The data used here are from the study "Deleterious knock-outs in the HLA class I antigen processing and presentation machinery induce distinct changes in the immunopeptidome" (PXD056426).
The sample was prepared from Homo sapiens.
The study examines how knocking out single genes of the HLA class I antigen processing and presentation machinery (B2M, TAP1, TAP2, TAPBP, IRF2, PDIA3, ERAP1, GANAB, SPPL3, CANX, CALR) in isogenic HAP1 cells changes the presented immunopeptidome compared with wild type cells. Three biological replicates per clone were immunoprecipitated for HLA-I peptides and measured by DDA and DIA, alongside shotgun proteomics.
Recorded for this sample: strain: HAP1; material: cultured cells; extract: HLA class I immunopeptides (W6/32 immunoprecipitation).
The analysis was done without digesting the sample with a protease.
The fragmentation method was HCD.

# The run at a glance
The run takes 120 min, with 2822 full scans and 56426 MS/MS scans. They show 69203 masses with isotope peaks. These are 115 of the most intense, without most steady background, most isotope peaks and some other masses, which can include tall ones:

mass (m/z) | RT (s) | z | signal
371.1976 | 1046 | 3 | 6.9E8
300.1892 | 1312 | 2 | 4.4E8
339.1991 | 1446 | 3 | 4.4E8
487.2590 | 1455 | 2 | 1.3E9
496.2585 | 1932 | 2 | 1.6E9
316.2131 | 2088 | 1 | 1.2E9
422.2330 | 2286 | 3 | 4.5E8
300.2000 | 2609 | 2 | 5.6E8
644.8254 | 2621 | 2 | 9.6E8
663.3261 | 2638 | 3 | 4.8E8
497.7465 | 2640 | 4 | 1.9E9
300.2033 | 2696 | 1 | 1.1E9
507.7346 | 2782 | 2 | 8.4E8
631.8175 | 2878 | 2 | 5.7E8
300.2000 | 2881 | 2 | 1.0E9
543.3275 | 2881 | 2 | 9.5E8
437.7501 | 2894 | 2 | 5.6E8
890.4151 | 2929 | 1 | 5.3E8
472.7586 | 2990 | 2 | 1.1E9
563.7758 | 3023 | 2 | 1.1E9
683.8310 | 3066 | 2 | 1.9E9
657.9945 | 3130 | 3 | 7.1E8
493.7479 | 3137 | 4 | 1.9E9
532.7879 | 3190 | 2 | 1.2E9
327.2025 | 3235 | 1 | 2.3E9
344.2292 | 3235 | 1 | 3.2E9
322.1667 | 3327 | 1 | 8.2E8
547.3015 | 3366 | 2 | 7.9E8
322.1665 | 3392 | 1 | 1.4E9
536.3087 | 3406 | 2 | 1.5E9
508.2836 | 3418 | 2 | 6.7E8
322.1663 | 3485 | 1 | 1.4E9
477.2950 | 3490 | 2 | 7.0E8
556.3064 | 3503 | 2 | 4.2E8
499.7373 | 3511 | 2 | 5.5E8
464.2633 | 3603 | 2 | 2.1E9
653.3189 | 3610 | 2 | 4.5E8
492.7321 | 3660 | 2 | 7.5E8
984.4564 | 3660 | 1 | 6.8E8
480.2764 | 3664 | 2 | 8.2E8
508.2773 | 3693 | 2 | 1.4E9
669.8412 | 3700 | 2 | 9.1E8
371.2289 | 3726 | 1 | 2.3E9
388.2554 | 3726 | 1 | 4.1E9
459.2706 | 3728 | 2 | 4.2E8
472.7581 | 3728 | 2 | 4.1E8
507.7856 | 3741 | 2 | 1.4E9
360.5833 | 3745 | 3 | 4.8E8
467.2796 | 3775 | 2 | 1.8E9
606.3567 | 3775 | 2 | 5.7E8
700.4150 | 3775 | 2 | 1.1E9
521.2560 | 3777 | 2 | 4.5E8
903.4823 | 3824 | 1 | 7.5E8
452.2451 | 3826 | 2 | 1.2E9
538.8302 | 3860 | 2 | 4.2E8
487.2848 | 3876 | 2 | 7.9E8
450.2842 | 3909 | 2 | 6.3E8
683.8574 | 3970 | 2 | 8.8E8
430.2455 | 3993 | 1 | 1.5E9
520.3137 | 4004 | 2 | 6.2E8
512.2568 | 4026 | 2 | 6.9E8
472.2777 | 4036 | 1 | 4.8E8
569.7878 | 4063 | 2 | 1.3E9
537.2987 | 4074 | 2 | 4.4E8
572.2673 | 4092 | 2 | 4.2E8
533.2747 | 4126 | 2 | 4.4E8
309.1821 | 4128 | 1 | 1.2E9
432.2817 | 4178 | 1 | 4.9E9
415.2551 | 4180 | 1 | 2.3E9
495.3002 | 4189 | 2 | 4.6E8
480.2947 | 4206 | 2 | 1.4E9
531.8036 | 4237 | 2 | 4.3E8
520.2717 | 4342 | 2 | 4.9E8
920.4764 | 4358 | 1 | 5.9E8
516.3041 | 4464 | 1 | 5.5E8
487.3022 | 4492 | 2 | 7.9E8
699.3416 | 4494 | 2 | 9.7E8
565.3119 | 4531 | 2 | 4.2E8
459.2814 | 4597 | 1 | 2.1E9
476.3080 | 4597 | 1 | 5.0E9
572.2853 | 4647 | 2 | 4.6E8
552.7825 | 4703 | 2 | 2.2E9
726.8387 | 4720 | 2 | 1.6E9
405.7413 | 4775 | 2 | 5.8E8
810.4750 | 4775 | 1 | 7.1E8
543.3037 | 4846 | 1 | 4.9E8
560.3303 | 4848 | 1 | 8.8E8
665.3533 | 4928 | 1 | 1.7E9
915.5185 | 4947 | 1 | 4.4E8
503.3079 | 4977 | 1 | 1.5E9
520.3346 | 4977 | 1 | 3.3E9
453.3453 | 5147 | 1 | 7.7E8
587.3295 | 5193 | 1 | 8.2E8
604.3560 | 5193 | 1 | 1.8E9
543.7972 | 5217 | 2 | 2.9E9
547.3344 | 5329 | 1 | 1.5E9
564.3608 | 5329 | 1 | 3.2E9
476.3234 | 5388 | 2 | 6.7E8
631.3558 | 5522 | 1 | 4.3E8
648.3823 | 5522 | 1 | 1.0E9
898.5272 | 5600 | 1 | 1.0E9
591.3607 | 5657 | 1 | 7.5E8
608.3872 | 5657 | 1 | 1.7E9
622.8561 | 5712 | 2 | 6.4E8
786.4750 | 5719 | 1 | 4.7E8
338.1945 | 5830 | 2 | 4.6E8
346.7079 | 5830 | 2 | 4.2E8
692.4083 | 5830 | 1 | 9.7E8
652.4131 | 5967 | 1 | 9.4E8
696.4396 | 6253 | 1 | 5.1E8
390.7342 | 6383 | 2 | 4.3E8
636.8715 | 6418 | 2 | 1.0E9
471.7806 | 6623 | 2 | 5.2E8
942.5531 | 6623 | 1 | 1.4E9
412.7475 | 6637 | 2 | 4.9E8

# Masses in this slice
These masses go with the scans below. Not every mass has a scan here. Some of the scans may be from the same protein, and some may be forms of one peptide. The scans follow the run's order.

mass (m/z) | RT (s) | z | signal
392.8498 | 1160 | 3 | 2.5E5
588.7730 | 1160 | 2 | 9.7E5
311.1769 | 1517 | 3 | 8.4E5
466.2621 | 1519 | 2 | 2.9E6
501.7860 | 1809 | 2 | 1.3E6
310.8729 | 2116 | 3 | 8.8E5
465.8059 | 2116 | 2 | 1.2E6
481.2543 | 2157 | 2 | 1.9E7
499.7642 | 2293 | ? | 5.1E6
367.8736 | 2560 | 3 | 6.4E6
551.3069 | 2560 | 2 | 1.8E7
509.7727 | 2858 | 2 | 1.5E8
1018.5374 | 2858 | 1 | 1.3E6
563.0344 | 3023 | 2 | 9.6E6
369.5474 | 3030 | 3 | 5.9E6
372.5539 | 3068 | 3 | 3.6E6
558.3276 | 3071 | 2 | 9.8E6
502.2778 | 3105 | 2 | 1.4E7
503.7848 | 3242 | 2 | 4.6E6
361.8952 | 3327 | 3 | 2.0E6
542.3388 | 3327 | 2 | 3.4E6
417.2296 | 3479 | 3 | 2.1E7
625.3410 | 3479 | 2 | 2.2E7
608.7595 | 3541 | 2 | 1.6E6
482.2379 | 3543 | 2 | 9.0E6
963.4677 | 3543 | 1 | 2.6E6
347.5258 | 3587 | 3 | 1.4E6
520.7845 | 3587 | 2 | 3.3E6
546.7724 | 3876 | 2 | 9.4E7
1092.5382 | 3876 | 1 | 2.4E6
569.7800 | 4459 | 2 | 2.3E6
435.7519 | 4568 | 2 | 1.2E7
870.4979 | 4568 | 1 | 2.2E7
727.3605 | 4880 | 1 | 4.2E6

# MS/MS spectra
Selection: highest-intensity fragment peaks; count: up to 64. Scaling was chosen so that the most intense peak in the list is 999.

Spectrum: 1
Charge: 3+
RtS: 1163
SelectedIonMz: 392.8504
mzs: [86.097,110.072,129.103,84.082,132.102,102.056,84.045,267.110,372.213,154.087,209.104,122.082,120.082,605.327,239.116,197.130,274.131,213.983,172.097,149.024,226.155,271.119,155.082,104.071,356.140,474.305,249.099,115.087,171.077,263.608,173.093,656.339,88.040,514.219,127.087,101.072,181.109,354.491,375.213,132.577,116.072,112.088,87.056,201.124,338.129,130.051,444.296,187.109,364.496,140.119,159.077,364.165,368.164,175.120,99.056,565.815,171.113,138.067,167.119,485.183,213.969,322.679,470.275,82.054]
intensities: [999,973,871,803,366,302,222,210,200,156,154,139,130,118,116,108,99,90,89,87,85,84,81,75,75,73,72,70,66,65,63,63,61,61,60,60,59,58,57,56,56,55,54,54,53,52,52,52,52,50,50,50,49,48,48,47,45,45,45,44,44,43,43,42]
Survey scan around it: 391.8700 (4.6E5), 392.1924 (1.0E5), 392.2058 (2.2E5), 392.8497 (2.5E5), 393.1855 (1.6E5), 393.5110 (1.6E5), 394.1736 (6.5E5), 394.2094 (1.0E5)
Potential peptides:
#1 HAM(ox)ESTRESL - 99%
Peak labels: Imm-E-H2O 84.045, Imm-L/I 86.097, Imm-E 102.056, Imm-H 110.072, Imm-R-NH3 112.088, y1 132.102, a2 181.109, y2-H2O 201.124, b2 209.104, b3-H2O 338.129, b3 356.140, b4 485.183, b9-H2O^2+ 514.219, y5 605.327

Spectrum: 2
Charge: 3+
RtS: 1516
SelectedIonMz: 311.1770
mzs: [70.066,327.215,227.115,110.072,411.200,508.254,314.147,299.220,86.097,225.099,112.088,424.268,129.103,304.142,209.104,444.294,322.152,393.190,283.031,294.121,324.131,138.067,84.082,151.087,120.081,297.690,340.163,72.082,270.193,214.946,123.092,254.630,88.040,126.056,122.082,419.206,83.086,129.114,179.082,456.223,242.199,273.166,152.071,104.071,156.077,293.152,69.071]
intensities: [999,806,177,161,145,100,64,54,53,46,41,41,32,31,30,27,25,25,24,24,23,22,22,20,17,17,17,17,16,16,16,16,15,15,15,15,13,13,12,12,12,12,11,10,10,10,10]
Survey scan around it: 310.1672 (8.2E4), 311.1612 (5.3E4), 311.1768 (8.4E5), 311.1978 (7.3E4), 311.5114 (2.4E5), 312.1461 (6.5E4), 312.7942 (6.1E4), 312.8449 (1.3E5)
Potential peptides:
#1 RLGPPPSHA - 99%
Peak labels: Imm-P 70.066, Imm-L/I 86.097, Imm-H 110.072, Imm-R-NH3 112.088, a1 129.114, y2-H2O 209.104, int(SH) 225.099, y2 227.115, a2 242.199, y5^2+ 254.630, b2 270.193, a3 299.220, int(PSH-H2O) 304.142, y3 314.147, int(PSH) 322.152, b3 327.215, y4-H2O 393.190, y4 411.200, int(PPSH) 419.206, b4 424.268, y5 508.254

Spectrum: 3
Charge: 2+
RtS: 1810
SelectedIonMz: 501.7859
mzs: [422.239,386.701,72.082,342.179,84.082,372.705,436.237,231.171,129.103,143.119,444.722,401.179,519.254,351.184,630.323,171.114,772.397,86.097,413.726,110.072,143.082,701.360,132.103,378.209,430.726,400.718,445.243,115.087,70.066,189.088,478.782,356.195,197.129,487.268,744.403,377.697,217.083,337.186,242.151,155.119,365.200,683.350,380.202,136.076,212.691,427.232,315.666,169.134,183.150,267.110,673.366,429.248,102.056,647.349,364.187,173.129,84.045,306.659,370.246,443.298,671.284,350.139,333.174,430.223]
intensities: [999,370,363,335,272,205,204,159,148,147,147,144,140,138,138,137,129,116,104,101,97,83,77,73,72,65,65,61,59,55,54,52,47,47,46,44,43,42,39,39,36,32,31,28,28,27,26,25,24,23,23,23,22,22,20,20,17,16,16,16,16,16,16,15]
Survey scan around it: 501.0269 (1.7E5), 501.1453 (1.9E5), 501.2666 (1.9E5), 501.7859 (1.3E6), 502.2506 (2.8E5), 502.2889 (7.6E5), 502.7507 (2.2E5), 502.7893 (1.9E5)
Potential peptides:
#1 REDTKAAVL - 99%
Peak labels: Imm-V 72.082, Imm-E-H2O 84.045, Imm-K-NH3 84.082, Imm-L/I 86.097, Imm-E 102.056, y1 132.103, y2 231.171, int(AAV) 242.151, b5-H2O^2+ 306.659, b5^2+ 315.666, b6-H2O^2+ 342.179, b6^2+ 351.184, int(KAAV) 370.246, b7-H2O^2+ 377.697, b7^2+ 386.701, b3 401.179, b8-H2O^2+ 427.232, b8^2+ 436.237, b5 630.323, a6 673.366, b6-H2O 683.350, b6 701.360, a7 744.403, b7 772.397

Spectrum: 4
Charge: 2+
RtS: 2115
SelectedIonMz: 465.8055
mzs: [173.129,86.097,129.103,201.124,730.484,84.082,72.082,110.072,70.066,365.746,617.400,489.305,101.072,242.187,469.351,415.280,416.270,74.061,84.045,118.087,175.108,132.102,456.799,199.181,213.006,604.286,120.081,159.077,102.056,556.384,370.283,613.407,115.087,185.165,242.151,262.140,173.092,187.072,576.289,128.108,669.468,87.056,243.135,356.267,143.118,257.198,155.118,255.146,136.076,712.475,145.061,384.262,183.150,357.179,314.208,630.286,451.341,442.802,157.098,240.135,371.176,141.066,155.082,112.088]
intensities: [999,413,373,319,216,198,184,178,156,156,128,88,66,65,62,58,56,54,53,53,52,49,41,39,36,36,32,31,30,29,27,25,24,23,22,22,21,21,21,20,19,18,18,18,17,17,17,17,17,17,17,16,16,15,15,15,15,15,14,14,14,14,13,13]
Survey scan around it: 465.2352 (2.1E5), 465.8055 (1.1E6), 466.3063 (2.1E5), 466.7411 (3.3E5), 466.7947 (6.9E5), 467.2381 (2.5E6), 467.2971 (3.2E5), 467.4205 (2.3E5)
Potential peptides:
#1 TVLKKVSGV - 99%
Peak labels: Imm-V 72.082, a1 74.061, Imm-K-NH3 84.082, Imm-L/I 86.097, y1 118.087, int(SG) 145.061, y2-H2O 157.098, a2 173.129, y2 175.108, b2 201.124, int(LK) 242.187, int(KK) 257.198, y3 262.140, b3 314.208, int(KKV) 356.267, y7^2+ 365.746, int(LKK) 370.283, y8^2+ 415.280, prec-H2O^2+ 456.799, int(VLKK) 469.351, y5 489.305, y6 617.400, b6 669.468, y7-H2O 712.475, y7 730.484

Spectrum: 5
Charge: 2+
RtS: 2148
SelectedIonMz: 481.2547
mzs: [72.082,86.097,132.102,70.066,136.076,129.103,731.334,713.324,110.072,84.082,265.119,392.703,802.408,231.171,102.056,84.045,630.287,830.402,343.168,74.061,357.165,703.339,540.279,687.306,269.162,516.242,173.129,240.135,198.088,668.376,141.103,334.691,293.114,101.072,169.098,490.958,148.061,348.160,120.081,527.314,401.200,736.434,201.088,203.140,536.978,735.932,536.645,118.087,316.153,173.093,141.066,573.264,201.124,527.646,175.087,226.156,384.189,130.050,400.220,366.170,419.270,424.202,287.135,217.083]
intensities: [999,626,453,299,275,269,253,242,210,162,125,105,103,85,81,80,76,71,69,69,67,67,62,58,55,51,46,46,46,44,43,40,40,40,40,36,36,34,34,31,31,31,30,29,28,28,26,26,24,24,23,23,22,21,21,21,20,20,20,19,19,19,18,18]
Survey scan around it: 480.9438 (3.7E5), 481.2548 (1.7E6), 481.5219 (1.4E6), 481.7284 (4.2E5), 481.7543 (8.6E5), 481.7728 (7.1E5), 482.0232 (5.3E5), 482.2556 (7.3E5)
Potential peptides:
#1 RETEGGTVL - 99%
Peak labels: Imm-V 72.082, Imm-T 74.061, Imm-E-H2O 84.045, Imm-L/I 86.097, Imm-E 102.056, y1 132.102, int(TV-CO) 173.129, int(TV) 201.124, y2 231.171, b5^2+ 287.135, b7-H2O^2+ 357.165, b7^2+ 366.170, b4 516.242, b5 573.264, b6 630.287, a7 703.339, b7-H2O 713.324, b7 731.334, a8 802.408, b8 830.402

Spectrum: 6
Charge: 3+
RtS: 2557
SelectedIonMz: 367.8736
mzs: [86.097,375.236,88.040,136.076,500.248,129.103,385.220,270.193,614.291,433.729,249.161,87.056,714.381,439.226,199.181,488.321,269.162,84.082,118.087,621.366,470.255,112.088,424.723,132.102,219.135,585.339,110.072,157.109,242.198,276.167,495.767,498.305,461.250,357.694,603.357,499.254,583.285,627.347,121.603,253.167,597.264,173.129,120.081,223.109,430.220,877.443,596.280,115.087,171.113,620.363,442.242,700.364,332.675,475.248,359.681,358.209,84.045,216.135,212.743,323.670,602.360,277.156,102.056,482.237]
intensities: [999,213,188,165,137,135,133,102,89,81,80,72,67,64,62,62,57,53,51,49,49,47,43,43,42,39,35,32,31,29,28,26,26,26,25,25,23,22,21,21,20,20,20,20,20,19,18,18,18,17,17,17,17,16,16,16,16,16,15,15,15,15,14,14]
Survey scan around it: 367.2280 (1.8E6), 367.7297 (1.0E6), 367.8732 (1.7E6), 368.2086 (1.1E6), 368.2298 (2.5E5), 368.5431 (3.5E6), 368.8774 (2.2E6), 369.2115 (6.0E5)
Potential peptides:
#1 RLDDNIRTV - 99%
Peak labels: Imm-L/I 86.097, Imm-N 87.056, Imm-D 88.040, Imm-R-NH3 112.088, y1 118.087, y2 219.135, a2 242.198, b2-NH3 253.167, b2 270.193, y3-NH3 358.209, y3 375.236, b3 385.220, b7-NH3^2+ 433.729, b7^2+ 442.242, b4-H2O 482.237, y4 488.321, b4 500.248, y5-NH3 585.339, b5-H2O 596.280, b5-NH3 597.264, y5 602.360, b5 614.291, y6-NH3 700.364
Probable second peptide in the scan: ILYSKTEHL, 3+, precursor 368.54. Ions: y1 132.102, y2 269.162, y4 499.254, y5 627.347, y6 714.381, y7 877.443

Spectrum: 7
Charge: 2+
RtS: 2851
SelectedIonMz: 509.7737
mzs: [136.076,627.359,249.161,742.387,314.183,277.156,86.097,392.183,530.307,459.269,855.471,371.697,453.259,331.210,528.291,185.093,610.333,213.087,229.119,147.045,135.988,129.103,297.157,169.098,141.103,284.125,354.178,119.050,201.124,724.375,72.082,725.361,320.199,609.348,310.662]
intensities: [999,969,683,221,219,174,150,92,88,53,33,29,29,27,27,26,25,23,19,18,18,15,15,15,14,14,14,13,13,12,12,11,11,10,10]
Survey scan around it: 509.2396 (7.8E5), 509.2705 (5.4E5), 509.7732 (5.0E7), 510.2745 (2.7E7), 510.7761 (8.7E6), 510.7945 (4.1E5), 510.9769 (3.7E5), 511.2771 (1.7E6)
Potential peptides:
#1 YLDPAQRGV - 99%
Peak labels: Imm-V 72.082, Imm-L/I 86.097, Imm-Y 136.076, int(PA-CO) 141.103, int(PA) 169.098, int(DP-CO) 185.093, int(LD-CO) 201.124, int(DP) 213.087, int(LD) 229.119, a2 249.161, b2 277.156, int(DPA) 284.125, int(PAQ) 297.157, y6^2+ 314.183, y3 331.210, y7^2+ 371.697, b3 392.183, int(PAQR) 453.259, y4 459.269, y5 530.307, y6-NH3 610.333, y6 627.359, y7-H2O 724.375, y7-NH3 725.361, y7 742.387, y8 855.471

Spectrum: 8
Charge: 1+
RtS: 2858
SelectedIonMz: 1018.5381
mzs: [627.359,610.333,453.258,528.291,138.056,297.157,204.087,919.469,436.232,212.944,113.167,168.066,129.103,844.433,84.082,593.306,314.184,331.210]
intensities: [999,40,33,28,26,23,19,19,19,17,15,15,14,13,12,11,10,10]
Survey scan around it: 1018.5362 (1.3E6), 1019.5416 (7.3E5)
Potential peptides:
#1 YLDPAQRGV - 90%
Peak labels: int(PAQ) 297.157, y3 331.210, int(PAQR) 453.258, y6-NH3 610.333, y6 627.359, b7 844.433

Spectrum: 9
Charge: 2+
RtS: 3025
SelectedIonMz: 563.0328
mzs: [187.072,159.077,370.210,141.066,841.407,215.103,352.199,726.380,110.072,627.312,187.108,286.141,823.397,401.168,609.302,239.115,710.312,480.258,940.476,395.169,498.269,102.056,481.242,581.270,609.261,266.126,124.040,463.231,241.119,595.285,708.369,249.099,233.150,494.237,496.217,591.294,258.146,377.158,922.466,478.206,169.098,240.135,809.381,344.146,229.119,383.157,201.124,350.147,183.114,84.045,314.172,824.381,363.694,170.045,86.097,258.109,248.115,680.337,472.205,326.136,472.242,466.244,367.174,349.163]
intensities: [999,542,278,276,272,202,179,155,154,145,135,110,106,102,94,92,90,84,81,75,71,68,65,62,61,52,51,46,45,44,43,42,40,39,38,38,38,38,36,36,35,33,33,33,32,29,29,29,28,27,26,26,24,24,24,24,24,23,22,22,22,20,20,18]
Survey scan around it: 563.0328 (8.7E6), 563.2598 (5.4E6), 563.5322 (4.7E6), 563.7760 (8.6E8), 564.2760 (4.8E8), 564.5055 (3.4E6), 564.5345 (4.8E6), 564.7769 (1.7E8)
Potential peptides: no reliable match
A peptide near this m/z would explain some peaks: GEVDVEQHTL, 2+, precursor 563.77. Ions: b2 187.072, y2 233.150, b3 286.141, y3 370.210, b4 401.168, y4 498.269, y5 627.312, y6 726.380, y7 841.407, y8 940.476

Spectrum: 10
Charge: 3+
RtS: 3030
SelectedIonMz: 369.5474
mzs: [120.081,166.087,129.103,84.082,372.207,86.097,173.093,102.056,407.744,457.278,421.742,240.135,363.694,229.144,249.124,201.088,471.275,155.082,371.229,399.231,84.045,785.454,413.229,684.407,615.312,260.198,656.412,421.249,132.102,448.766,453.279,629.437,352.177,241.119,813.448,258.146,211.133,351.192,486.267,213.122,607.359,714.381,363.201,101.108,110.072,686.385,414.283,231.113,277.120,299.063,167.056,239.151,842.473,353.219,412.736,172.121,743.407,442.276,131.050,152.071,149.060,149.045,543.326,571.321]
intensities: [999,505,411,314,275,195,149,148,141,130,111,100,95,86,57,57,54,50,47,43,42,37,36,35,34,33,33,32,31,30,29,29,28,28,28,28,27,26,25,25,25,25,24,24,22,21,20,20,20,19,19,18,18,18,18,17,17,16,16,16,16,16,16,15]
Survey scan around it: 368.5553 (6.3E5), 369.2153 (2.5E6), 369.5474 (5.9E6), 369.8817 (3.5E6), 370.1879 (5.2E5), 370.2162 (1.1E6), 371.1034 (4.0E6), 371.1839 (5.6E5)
Potential peptides:
#1 KEIESRVVF - 99%
Peak labels: Imm-E-H2O 84.045, Imm-K-NH3 84.082, Imm-L/I 86.097, a1 101.108, Imm-E 102.056, Imm-F 120.081, y1 166.087, b2-H2O 240.135, b2-NH3 241.119, b2 258.146, b3-H2O 353.219, b6-H2O^2+ 363.201, b6-NH3^2+ 363.694, b3 371.229, b6^2+ 372.207, b7-H2O^2+ 412.736, b7-NH3^2+ 413.229, b7^2+ 421.742, int(SRVV) 442.276, b8^2+ 471.275, int(IESR) 486.267, y5 607.359, b6 743.407, b7 842.473

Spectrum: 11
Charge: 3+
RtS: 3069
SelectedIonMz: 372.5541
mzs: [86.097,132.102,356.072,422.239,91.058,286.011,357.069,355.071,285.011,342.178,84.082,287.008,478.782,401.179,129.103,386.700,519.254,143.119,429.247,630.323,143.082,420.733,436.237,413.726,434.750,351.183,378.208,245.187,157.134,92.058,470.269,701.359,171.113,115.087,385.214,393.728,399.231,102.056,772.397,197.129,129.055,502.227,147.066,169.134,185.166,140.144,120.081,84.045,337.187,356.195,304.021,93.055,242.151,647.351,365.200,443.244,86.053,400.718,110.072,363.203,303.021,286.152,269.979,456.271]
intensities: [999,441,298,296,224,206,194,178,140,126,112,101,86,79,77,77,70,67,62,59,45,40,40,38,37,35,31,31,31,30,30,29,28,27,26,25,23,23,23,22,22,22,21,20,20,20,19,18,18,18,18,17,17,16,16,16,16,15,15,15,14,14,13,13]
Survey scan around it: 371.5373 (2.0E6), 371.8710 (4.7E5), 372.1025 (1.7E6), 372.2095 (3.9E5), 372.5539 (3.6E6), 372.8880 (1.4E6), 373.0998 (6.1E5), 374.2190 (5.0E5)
Relative to scan 3, this peptide measures about 113.08 Da heavier. Shared peaks include scan 3's b3, b5, b6, b6^2+, b7, b7^2+, b8^2+ and y1.
Potential peptides:
#1 REDTKAAVLL - 99%
Peak labels: Imm-E-H2O 84.045, Imm-K-NH3 84.082, Imm-L/I 86.097, Imm-E 102.056, int(AA-CO) 115.087, y1 132.102, int(AA) 143.082, int(AV-CO) 143.119, int(AV) 171.113, int(AAV) 242.151, y2 245.187, b2 286.152, b6-H2O^2+ 342.178, b6^2+ 351.183, b7^2+ 386.700, b3 401.179, b8^2+ 436.237, b4 502.227, b5 630.323, b6 701.359, b7 772.397

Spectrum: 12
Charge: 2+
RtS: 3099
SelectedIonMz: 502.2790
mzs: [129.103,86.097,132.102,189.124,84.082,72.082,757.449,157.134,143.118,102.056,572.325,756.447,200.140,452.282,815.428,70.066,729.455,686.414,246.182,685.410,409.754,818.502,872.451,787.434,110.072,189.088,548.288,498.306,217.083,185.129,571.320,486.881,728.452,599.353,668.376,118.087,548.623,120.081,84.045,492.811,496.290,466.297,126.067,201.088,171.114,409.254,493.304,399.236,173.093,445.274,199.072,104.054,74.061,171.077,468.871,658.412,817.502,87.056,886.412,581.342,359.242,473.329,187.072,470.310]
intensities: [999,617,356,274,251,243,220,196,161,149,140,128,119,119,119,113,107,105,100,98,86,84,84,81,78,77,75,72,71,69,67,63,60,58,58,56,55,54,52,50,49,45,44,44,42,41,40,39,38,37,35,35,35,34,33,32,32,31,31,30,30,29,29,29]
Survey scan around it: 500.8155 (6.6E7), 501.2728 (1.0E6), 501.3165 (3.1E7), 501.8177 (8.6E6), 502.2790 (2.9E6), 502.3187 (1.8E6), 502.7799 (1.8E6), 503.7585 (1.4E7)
Potential peptides:
#1 REIVTSEGL - 98%
Peak labels: Imm-V 72.082, Imm-T 74.061, Imm-E-H2O 84.045, Imm-L/I 86.097, Imm-E 102.056, y1 132.102, y2-H2O 171.114, y2 189.124, b3 399.236, a4 470.310, b4 498.306, b5-H2O 581.342, b5 599.353, b6-H2O 668.376, a7 787.434, b7 815.428, b8 872.451

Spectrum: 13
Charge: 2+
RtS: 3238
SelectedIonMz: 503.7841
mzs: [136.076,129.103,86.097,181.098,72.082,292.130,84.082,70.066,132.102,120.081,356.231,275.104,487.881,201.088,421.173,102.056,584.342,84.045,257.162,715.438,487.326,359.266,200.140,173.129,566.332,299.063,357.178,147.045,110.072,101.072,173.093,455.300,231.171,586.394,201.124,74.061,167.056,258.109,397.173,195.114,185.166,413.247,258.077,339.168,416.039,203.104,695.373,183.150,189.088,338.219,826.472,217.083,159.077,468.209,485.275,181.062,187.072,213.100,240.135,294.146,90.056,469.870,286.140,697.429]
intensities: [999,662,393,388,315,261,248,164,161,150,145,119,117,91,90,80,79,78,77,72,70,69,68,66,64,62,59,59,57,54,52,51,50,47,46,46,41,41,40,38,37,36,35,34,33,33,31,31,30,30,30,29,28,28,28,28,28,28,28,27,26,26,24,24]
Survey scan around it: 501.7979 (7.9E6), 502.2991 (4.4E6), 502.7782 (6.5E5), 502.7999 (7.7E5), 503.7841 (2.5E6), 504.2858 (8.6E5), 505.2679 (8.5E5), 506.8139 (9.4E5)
Potential peptides:
#1 YQEVGAKVL - 99%
Peak labels: Imm-V 72.082, Imm-E-H2O 84.045, Imm-K-NH3 84.082, Imm-L/I 86.097, Imm-Q 101.072, Imm-E 102.056, y1 132.102, Imm-Y 136.076, int(AK) 200.140, y2 231.171, int(GAK) 257.162, int(QE) 258.109, b2-NH3 275.104, int(EVG) 286.140, b2 292.130, int(QEV-H2O) 339.168, int(VGAK) 356.231, int(QEV) 357.178, y3 359.266, y8-H2O^2+ 413.247, b3 421.173, y5 487.326, y6 586.394, y7-H2O 697.429, y7 715.438, y8-NH3 826.472

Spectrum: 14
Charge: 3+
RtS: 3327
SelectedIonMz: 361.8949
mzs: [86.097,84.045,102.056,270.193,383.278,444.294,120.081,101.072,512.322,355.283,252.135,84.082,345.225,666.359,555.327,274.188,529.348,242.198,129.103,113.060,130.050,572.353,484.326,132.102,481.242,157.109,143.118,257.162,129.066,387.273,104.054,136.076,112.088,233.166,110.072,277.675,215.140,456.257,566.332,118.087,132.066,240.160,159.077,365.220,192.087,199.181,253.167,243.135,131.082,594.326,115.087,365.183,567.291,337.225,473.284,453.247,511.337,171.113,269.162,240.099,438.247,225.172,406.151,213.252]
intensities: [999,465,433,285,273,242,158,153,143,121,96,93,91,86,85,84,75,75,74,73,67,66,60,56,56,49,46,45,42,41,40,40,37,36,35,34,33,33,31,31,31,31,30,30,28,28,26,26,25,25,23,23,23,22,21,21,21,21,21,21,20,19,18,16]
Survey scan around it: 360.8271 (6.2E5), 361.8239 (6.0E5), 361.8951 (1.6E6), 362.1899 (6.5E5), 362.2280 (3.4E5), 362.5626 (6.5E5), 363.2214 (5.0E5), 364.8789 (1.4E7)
Potential peptides:
#1 RLLEQGIRV - 99%
Peak labels: Imm-E-H2O 84.045, Imm-L/I 86.097, Imm-Q 101.072, Imm-E 102.056, Imm-R-NH3 112.088, y1 118.087, int(GI-CO) 143.118, int(GI) 171.113, int(LE-CO) 215.140, a2 242.198, int(LE) 243.135, b2-NH3 253.167, y2-NH3 257.162, b2 270.193, y2 274.188, a3 355.283, b3 383.278, y3 387.273, y4 444.294, a4 484.326, b4 512.322, y5-NH3 555.327, y5 572.353

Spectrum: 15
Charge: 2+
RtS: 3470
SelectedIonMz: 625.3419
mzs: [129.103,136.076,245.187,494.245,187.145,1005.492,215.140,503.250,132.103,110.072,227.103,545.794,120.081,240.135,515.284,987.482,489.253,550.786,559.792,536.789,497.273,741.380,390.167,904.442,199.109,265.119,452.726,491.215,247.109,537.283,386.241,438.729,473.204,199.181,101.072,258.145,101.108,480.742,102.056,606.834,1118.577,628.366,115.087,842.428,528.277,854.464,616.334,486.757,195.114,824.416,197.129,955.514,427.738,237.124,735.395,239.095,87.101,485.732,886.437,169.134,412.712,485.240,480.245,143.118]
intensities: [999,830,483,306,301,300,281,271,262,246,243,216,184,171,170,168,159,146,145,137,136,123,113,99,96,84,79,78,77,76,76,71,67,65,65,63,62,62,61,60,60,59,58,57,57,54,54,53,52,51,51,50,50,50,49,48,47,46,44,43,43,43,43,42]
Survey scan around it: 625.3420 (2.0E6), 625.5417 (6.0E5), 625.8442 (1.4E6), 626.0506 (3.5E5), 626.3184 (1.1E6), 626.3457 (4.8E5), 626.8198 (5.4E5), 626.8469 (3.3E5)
Potential peptides:
#1 KEKEPEYTLL - 99%
Peak labels: a1 101.108, Imm-E 102.056, y1 132.103, Imm-Y 136.076, int(TL-CO) 187.145, int(TL-H2O) 197.129, int(EP-CO) 199.109, int(TL) 215.140, int(EP) 227.103, int(YT-CO) 237.124, b2-H2O 240.135, y2 245.187, int(YT-H2O) 247.109, b2 258.145, int(YT) 265.119, b3 386.241, int(PEY) 390.167, b7^2+ 452.726, int(PEYT) 491.215, b8-H2O^2+ 494.245, b4-H2O 497.273, b8^2+ 503.250, b4 515.284, b9-H2O^2+ 550.786, b9^2+ 559.792, prec-H2O^2+ 616.334, y6 735.395, b6 741.380, b7-H2O 886.437, b7 904.442, b8-H2O 987.482, b8 1005.492, b9 1118.577

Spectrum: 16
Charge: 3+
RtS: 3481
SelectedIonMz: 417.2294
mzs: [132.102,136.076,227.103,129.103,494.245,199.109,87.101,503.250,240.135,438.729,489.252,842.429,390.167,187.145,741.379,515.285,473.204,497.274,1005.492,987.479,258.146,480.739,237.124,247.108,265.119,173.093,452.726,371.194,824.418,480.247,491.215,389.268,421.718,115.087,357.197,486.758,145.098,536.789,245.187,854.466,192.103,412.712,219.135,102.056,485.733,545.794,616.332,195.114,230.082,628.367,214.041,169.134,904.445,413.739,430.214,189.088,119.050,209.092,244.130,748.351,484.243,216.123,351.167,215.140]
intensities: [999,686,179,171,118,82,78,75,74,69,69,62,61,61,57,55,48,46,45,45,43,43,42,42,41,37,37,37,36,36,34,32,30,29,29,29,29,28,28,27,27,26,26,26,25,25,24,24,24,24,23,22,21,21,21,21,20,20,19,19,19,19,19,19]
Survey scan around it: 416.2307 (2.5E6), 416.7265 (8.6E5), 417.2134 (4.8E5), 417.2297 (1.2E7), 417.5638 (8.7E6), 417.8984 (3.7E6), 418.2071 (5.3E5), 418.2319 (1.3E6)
Same neutral mass as scan 15, in a different charge state and at about the same time. Shared peaks include that scan's b4, b6, b7, b7^2+, b8, b8^2+, y1 and y2.
Potential peptides:
#1 KEKEPEYTLL - 99%
Peak labels: Imm-E 102.056, y1 132.102, Imm-Y 136.076, int(TL-CO) 187.145, int(EP-CO) 199.109, int(EP-H2O) 209.092, int(TL) 215.140, int(EP) 227.103, int(YT-CO) 237.124, b2-H2O 240.135, y2 245.187, int(YT-H2O) 247.108, b2 258.146, int(YT) 265.119, b6^2+ 371.194, int(PEY) 390.167, b7^2+ 452.726, int(EKEP) 484.243, int(PEYT) 491.215, b8-H2O^2+ 494.245, b4-H2O 497.274, b8^2+ 503.250, b4 515.285, b6 741.379, b7 904.445, b8-H2O 987.479, b8 1005.492

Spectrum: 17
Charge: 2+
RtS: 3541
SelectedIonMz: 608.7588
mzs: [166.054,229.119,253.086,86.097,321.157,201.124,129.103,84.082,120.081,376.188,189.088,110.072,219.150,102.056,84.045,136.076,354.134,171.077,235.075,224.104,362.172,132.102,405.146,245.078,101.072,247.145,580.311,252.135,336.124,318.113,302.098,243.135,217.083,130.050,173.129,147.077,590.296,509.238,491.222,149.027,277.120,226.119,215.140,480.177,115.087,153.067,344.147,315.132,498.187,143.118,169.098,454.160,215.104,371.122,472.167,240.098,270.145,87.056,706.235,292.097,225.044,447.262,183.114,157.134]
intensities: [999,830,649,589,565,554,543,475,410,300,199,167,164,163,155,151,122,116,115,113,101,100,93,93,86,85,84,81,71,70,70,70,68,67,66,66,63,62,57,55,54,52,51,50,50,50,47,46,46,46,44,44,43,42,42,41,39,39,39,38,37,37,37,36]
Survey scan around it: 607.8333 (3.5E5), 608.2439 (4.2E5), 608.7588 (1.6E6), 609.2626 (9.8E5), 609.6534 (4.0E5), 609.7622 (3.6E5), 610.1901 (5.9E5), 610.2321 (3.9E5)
Potential peptides:
#1 VEFVDEGSTSM(ox) - 99%
Peak labels: Imm-E-H2O 84.045, Imm-E 102.056, Imm-F 120.081, y1 166.054, y2-CH4SO 189.088, a2 201.124, int(VD) 215.104, int(DE-CO) 217.083, int(FV-CO) 219.150, b2 229.119, y2-H2O 235.075, int(DE) 245.078, int(FV) 247.145, y2 253.086, int(EF) 277.120, int(DEG) 302.098, y3-H2O 336.124, int(VDE) 344.147, y3 354.134, int(FVD) 362.172, b3 376.188, y5-H2O 480.177, y5 498.187

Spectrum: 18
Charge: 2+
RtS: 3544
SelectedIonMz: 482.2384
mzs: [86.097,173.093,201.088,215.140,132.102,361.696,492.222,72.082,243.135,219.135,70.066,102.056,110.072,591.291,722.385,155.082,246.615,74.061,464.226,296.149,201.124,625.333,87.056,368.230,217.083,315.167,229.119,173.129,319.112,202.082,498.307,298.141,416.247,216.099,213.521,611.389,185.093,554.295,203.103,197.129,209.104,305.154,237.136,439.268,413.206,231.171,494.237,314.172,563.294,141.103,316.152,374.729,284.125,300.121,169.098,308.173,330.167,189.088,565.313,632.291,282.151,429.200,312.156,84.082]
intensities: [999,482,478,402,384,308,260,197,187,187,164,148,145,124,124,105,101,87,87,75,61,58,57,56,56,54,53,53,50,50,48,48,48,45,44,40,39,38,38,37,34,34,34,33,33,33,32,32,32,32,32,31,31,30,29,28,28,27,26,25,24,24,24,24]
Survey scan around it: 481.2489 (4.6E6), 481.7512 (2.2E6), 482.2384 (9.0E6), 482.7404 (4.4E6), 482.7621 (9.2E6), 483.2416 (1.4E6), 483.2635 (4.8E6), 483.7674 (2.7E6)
Potential peptides:
#1 AELDTTNSL - 99%
Peak labels: Imm-T 74.061, Imm-L/I 86.097, Imm-N 87.056, Imm-E 102.056, y1 132.102, a2 173.093, int(TT-H2O) 185.093, int(DT-CO) 189.088, b2 201.088, y2-H2O 201.124, int(NS) 202.082, int(TT) 203.103, int(TN) 216.099, int(DT) 217.083, y2 219.135, int(LD) 229.119, int(LDT-H2O) 312.156, b3 314.172, y3-H2O 315.167, y3-NH3 316.152, int(LDT) 330.167, b4 429.200, y6-H2O 632.291
Probable second peptide in the scan: IEPADAHVL, 2+, precursor 482.76. Ions: y2 231.171, b2 243.135, y3 368.230, y4 439.268, y5 554.295, y6 625.333, y7 722.385

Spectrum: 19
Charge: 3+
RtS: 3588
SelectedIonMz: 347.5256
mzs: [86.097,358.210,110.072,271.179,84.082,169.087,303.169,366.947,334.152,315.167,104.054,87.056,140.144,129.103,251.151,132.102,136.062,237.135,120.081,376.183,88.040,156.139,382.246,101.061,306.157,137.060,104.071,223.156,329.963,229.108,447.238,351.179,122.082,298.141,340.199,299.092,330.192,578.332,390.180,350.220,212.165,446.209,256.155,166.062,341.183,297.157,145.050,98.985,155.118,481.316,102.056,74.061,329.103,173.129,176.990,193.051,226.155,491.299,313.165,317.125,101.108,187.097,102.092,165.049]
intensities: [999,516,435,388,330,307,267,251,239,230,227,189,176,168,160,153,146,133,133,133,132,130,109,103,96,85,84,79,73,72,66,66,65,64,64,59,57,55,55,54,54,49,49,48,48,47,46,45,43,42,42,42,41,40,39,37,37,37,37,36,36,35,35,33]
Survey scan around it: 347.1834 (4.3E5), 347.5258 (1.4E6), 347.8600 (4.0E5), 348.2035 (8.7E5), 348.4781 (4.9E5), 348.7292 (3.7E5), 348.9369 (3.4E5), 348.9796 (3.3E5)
Potential peptides:
#1 KADMNVHLL - 99%
Peak labels: Imm-K-NH3 84.082, Imm-L/I 86.097, Imm-N 87.056, Imm-D 88.040, a1 101.108, Imm-M 104.054, Imm-H 110.072, y1 132.102, b3-H2O 297.157, b3-NH3 298.141, b3 315.167, int(VHL) 350.220, int(NVH) 351.179, y3 382.246, b7-NH3^2+ 390.180, b4 446.209, y4 481.316, y5-NH3 578.332

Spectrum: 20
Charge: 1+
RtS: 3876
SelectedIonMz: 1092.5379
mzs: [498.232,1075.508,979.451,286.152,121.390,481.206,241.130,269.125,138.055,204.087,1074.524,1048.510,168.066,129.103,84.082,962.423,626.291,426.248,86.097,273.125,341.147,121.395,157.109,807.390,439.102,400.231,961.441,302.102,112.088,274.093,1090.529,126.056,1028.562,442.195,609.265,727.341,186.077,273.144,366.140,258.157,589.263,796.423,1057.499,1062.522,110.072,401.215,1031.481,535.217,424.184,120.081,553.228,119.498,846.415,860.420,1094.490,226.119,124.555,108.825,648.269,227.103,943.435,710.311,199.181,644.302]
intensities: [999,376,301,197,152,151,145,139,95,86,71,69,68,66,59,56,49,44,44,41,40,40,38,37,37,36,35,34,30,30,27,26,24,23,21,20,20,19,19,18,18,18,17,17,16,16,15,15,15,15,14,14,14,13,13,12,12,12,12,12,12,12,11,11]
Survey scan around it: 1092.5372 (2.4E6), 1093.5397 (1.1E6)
Potential peptides:
#1 REPDQTFSL - 99%
Peak labels: Imm-L/I 86.097, Imm-R-NH3 112.088, Imm-F 120.081, int(EP) 227.103, a2 258.157, b2 286.152, int(PDQ) 341.147, int(PDQT) 442.195, b4-NH3 481.206, b4 498.232, int(PDQTF) 589.263, b5-NH3 609.265, b5 626.291, b6-NH3 710.311, b6 727.341, y7 807.390, b8-H2O 943.435, b8 961.441, prec-H2O 1074.524, prec-NH3 1075.508

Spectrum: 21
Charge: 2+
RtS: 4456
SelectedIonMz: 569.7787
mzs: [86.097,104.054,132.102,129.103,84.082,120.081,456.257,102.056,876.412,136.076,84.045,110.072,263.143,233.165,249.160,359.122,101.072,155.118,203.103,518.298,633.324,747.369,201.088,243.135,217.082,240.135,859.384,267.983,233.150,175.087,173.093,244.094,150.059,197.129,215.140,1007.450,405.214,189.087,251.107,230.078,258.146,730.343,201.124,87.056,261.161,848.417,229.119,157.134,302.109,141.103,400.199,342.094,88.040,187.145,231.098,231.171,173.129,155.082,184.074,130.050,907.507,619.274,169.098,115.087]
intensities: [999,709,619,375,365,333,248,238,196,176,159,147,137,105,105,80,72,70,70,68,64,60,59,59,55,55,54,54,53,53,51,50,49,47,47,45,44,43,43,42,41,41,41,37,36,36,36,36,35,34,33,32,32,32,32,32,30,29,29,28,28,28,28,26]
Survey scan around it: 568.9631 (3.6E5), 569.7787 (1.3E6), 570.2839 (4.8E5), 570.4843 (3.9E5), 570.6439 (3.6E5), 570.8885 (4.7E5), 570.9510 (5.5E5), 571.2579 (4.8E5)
Potential peptides:
#1 KEFIDNEMI - 85%
#2 KEFIDNEML - 15%
Peak labels under the best match: Imm-E-H2O 84.045, Imm-K-NH3 84.082, Imm-L/I 86.097, Imm-N 87.056, Imm-D 88.040, Imm-E 102.056, Imm-M 104.054, Imm-F 120.081, y1 132.102, int(ID-CO) 201.124, int(ID) 229.119, int(DN) 230.078, int(FI-CO) 233.165, b2-H2O 240.135, int(NE) 244.094, b2 258.146, int(FI) 261.161, y2 263.143, int(DNE) 359.122, b3 405.214, b4 518.298, b5 633.324, b6-NH3 730.343, b6 747.369, a7 848.417, b7-NH3 859.384, b7 876.412, b8 1007.450

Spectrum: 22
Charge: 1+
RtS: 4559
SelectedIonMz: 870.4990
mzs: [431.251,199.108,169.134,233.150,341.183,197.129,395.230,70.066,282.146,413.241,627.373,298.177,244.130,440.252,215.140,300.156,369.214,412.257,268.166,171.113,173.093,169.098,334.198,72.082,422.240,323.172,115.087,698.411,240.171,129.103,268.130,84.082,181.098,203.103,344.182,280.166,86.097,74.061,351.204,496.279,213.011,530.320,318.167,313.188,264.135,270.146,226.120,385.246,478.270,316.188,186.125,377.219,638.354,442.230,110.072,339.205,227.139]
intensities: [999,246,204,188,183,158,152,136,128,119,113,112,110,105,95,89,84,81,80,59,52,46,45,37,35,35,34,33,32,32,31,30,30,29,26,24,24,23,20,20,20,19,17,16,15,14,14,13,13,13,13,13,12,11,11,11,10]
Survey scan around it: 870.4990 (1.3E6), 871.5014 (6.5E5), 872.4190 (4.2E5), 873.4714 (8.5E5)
Potential peptides:
#1 TAAPVPTTL - 98%
Peak labels: Imm-P 70.066, Imm-V 72.082, a1 74.061, Imm-L/I 86.097, int(AP) 169.098, int(PV-CO) 169.134, int(PT-CO) 171.113, b2 173.093, int(PT-H2O) 181.098, int(PV) 197.129, int(PT) 199.108, int(TT) 203.103, y2-H2O 215.140, y2 233.150, b3 244.130, int(APV) 268.166, int(VPT-H2O) 280.166, int(PTT-H2O) 282.146, int(VPT) 298.177, int(PTT) 300.156, a4 313.188, y3-H2O 316.188, b4-H2O 323.172, y3 334.198, int(AAPV) 339.205, b4 341.183, int(PVPT) 395.230, a5 412.257, y4-H2O 413.241, b5-H2O 422.240, y4 431.251, b5 440.252, int(PVPTT) 496.279, y5 530.320, y6 627.373, b7 638.354, y7 698.411

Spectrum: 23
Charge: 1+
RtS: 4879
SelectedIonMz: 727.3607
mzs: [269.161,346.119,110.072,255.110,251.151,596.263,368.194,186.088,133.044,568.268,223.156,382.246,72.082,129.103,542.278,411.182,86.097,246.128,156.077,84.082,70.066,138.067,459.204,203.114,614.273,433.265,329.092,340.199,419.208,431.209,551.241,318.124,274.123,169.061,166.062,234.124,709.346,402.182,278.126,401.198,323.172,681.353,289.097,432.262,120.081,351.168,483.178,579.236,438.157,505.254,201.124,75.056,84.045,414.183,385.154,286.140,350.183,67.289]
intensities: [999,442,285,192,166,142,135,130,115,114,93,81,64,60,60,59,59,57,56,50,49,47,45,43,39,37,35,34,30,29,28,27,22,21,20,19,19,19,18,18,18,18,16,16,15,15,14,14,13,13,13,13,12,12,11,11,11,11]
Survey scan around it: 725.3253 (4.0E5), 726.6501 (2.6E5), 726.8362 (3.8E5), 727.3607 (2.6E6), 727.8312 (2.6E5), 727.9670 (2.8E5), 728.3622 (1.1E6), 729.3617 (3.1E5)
Potential peptides:
#1 GLAGCGHL - 80%
Peak labels: Imm-L/I 86.097, Imm-H 110.072, y2-H2O 251.151, y2 269.161, int(AGCG) 289.097, b5 402.182, y4-H2O 411.182, a6 431.209, b6 459.204, a7 568.268, b7 596.263, prec-H2O 709.346

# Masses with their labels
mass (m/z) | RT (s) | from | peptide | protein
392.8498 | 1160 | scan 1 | HAM(ox)ESTRESL | SMC3
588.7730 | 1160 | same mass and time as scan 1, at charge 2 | HAM(ox)ESTRESL | SMC3
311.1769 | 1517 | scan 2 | RLGPPPSHA | PWWP3A
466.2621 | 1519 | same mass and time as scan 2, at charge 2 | RLGPPPSHA | PWWP3A
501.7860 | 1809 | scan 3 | REDTKAAVL | DDX54
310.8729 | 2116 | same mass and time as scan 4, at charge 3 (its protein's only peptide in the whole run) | TVLKKVSGV | WDR4 (rests on one peptide)
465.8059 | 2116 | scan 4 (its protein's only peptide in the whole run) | TVLKKVSGV | WDR4 (rests on one peptide)
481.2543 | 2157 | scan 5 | RETEGGTVL | SMC3
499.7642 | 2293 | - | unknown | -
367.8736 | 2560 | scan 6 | RLDDNIRTV | VPS53
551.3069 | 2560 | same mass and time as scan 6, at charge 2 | RLDDNIRTV | VPS53
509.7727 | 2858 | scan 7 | YLDPAQRGV | METTL26
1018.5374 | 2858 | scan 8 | YLDPAQRGV | METTL26
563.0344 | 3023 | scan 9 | unknown | -
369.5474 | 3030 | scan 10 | KEIESRVVF | SSH2
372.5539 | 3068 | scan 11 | REDTKAAVLL | DDX54
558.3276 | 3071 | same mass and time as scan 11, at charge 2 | REDTKAAVLL | DDX54
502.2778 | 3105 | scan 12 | REIVTSEGL | SHPRH
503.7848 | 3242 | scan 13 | YQEVGAKVL | PWWP3A
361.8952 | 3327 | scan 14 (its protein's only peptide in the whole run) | RLLEQGIRV | POLD1 (rests on one peptide)
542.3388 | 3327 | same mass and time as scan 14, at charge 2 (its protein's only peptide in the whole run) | RLLEQGIRV | POLD1 (rests on one peptide)
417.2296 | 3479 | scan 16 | KEKEPEYTLL | STAU1
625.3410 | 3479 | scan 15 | KEKEPEYTLL | STAU1
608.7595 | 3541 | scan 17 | VEFVDEGSTSM(ox) | SHPRH
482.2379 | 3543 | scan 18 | AELDTTNSL | GGA3
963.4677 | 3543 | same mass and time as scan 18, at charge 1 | AELDTTNSL | GGA3
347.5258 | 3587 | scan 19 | KADMNVHLL | SSH2
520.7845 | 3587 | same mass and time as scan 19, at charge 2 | KADMNVHLL | SSH2
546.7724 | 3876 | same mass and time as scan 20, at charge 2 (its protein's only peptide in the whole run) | REPDQTFSL | PITHD1 (rests on one peptide)
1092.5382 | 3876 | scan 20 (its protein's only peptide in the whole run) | REPDQTFSL | PITHD1 (rests on one peptide)
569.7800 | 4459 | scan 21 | KEFIDNEMI | SSH2 (or a close relative)
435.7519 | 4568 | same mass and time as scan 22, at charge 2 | TAAPVPTTL | CNOT9
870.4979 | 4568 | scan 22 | TAAPVPTTL | CNOT9
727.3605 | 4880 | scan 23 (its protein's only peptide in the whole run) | GLAGCGHL (uncertain) | CRIM1, if the peptide is right (rests on one peptide)

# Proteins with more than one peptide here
- Scans 1 and 5: 2 peptides of Structural maintenance of chromosomes protein 3 (SMC3, Q9UQE7). These scans cover residues 768-777 and 851-859 of its 1217 residues.
- Scans 2 and 13: 2 peptides of PWWP domain-containing DNA repair factor 3A (PWWP3A, Q2TAK8). These scans cover residues 344-352 and 636-644 of its 710 residues.
- Scans 3 and 11: 2 peptides of ATP-dependent RNA helicase DDX54 (DDX54, Q8TDD1). These scans cover residues 319-328 of its 881 residues.
- Scans 10, 19 and 21: 3 peptides of Protein phosphatase Slingshot homolog 2 (SSH2, Q76I76). These scans cover residues 291-299, 603-611 and 1236-1244 of its 1423 residues. 1 of the peptides could also come from a close relative.
- Scans 12 and 17: 2 peptides of E3 ubiquitin-protein ligase SHPRH (SHPRH, Q149N8). These scans cover residues 336-344 and 1315-1325 of its 1683 residues.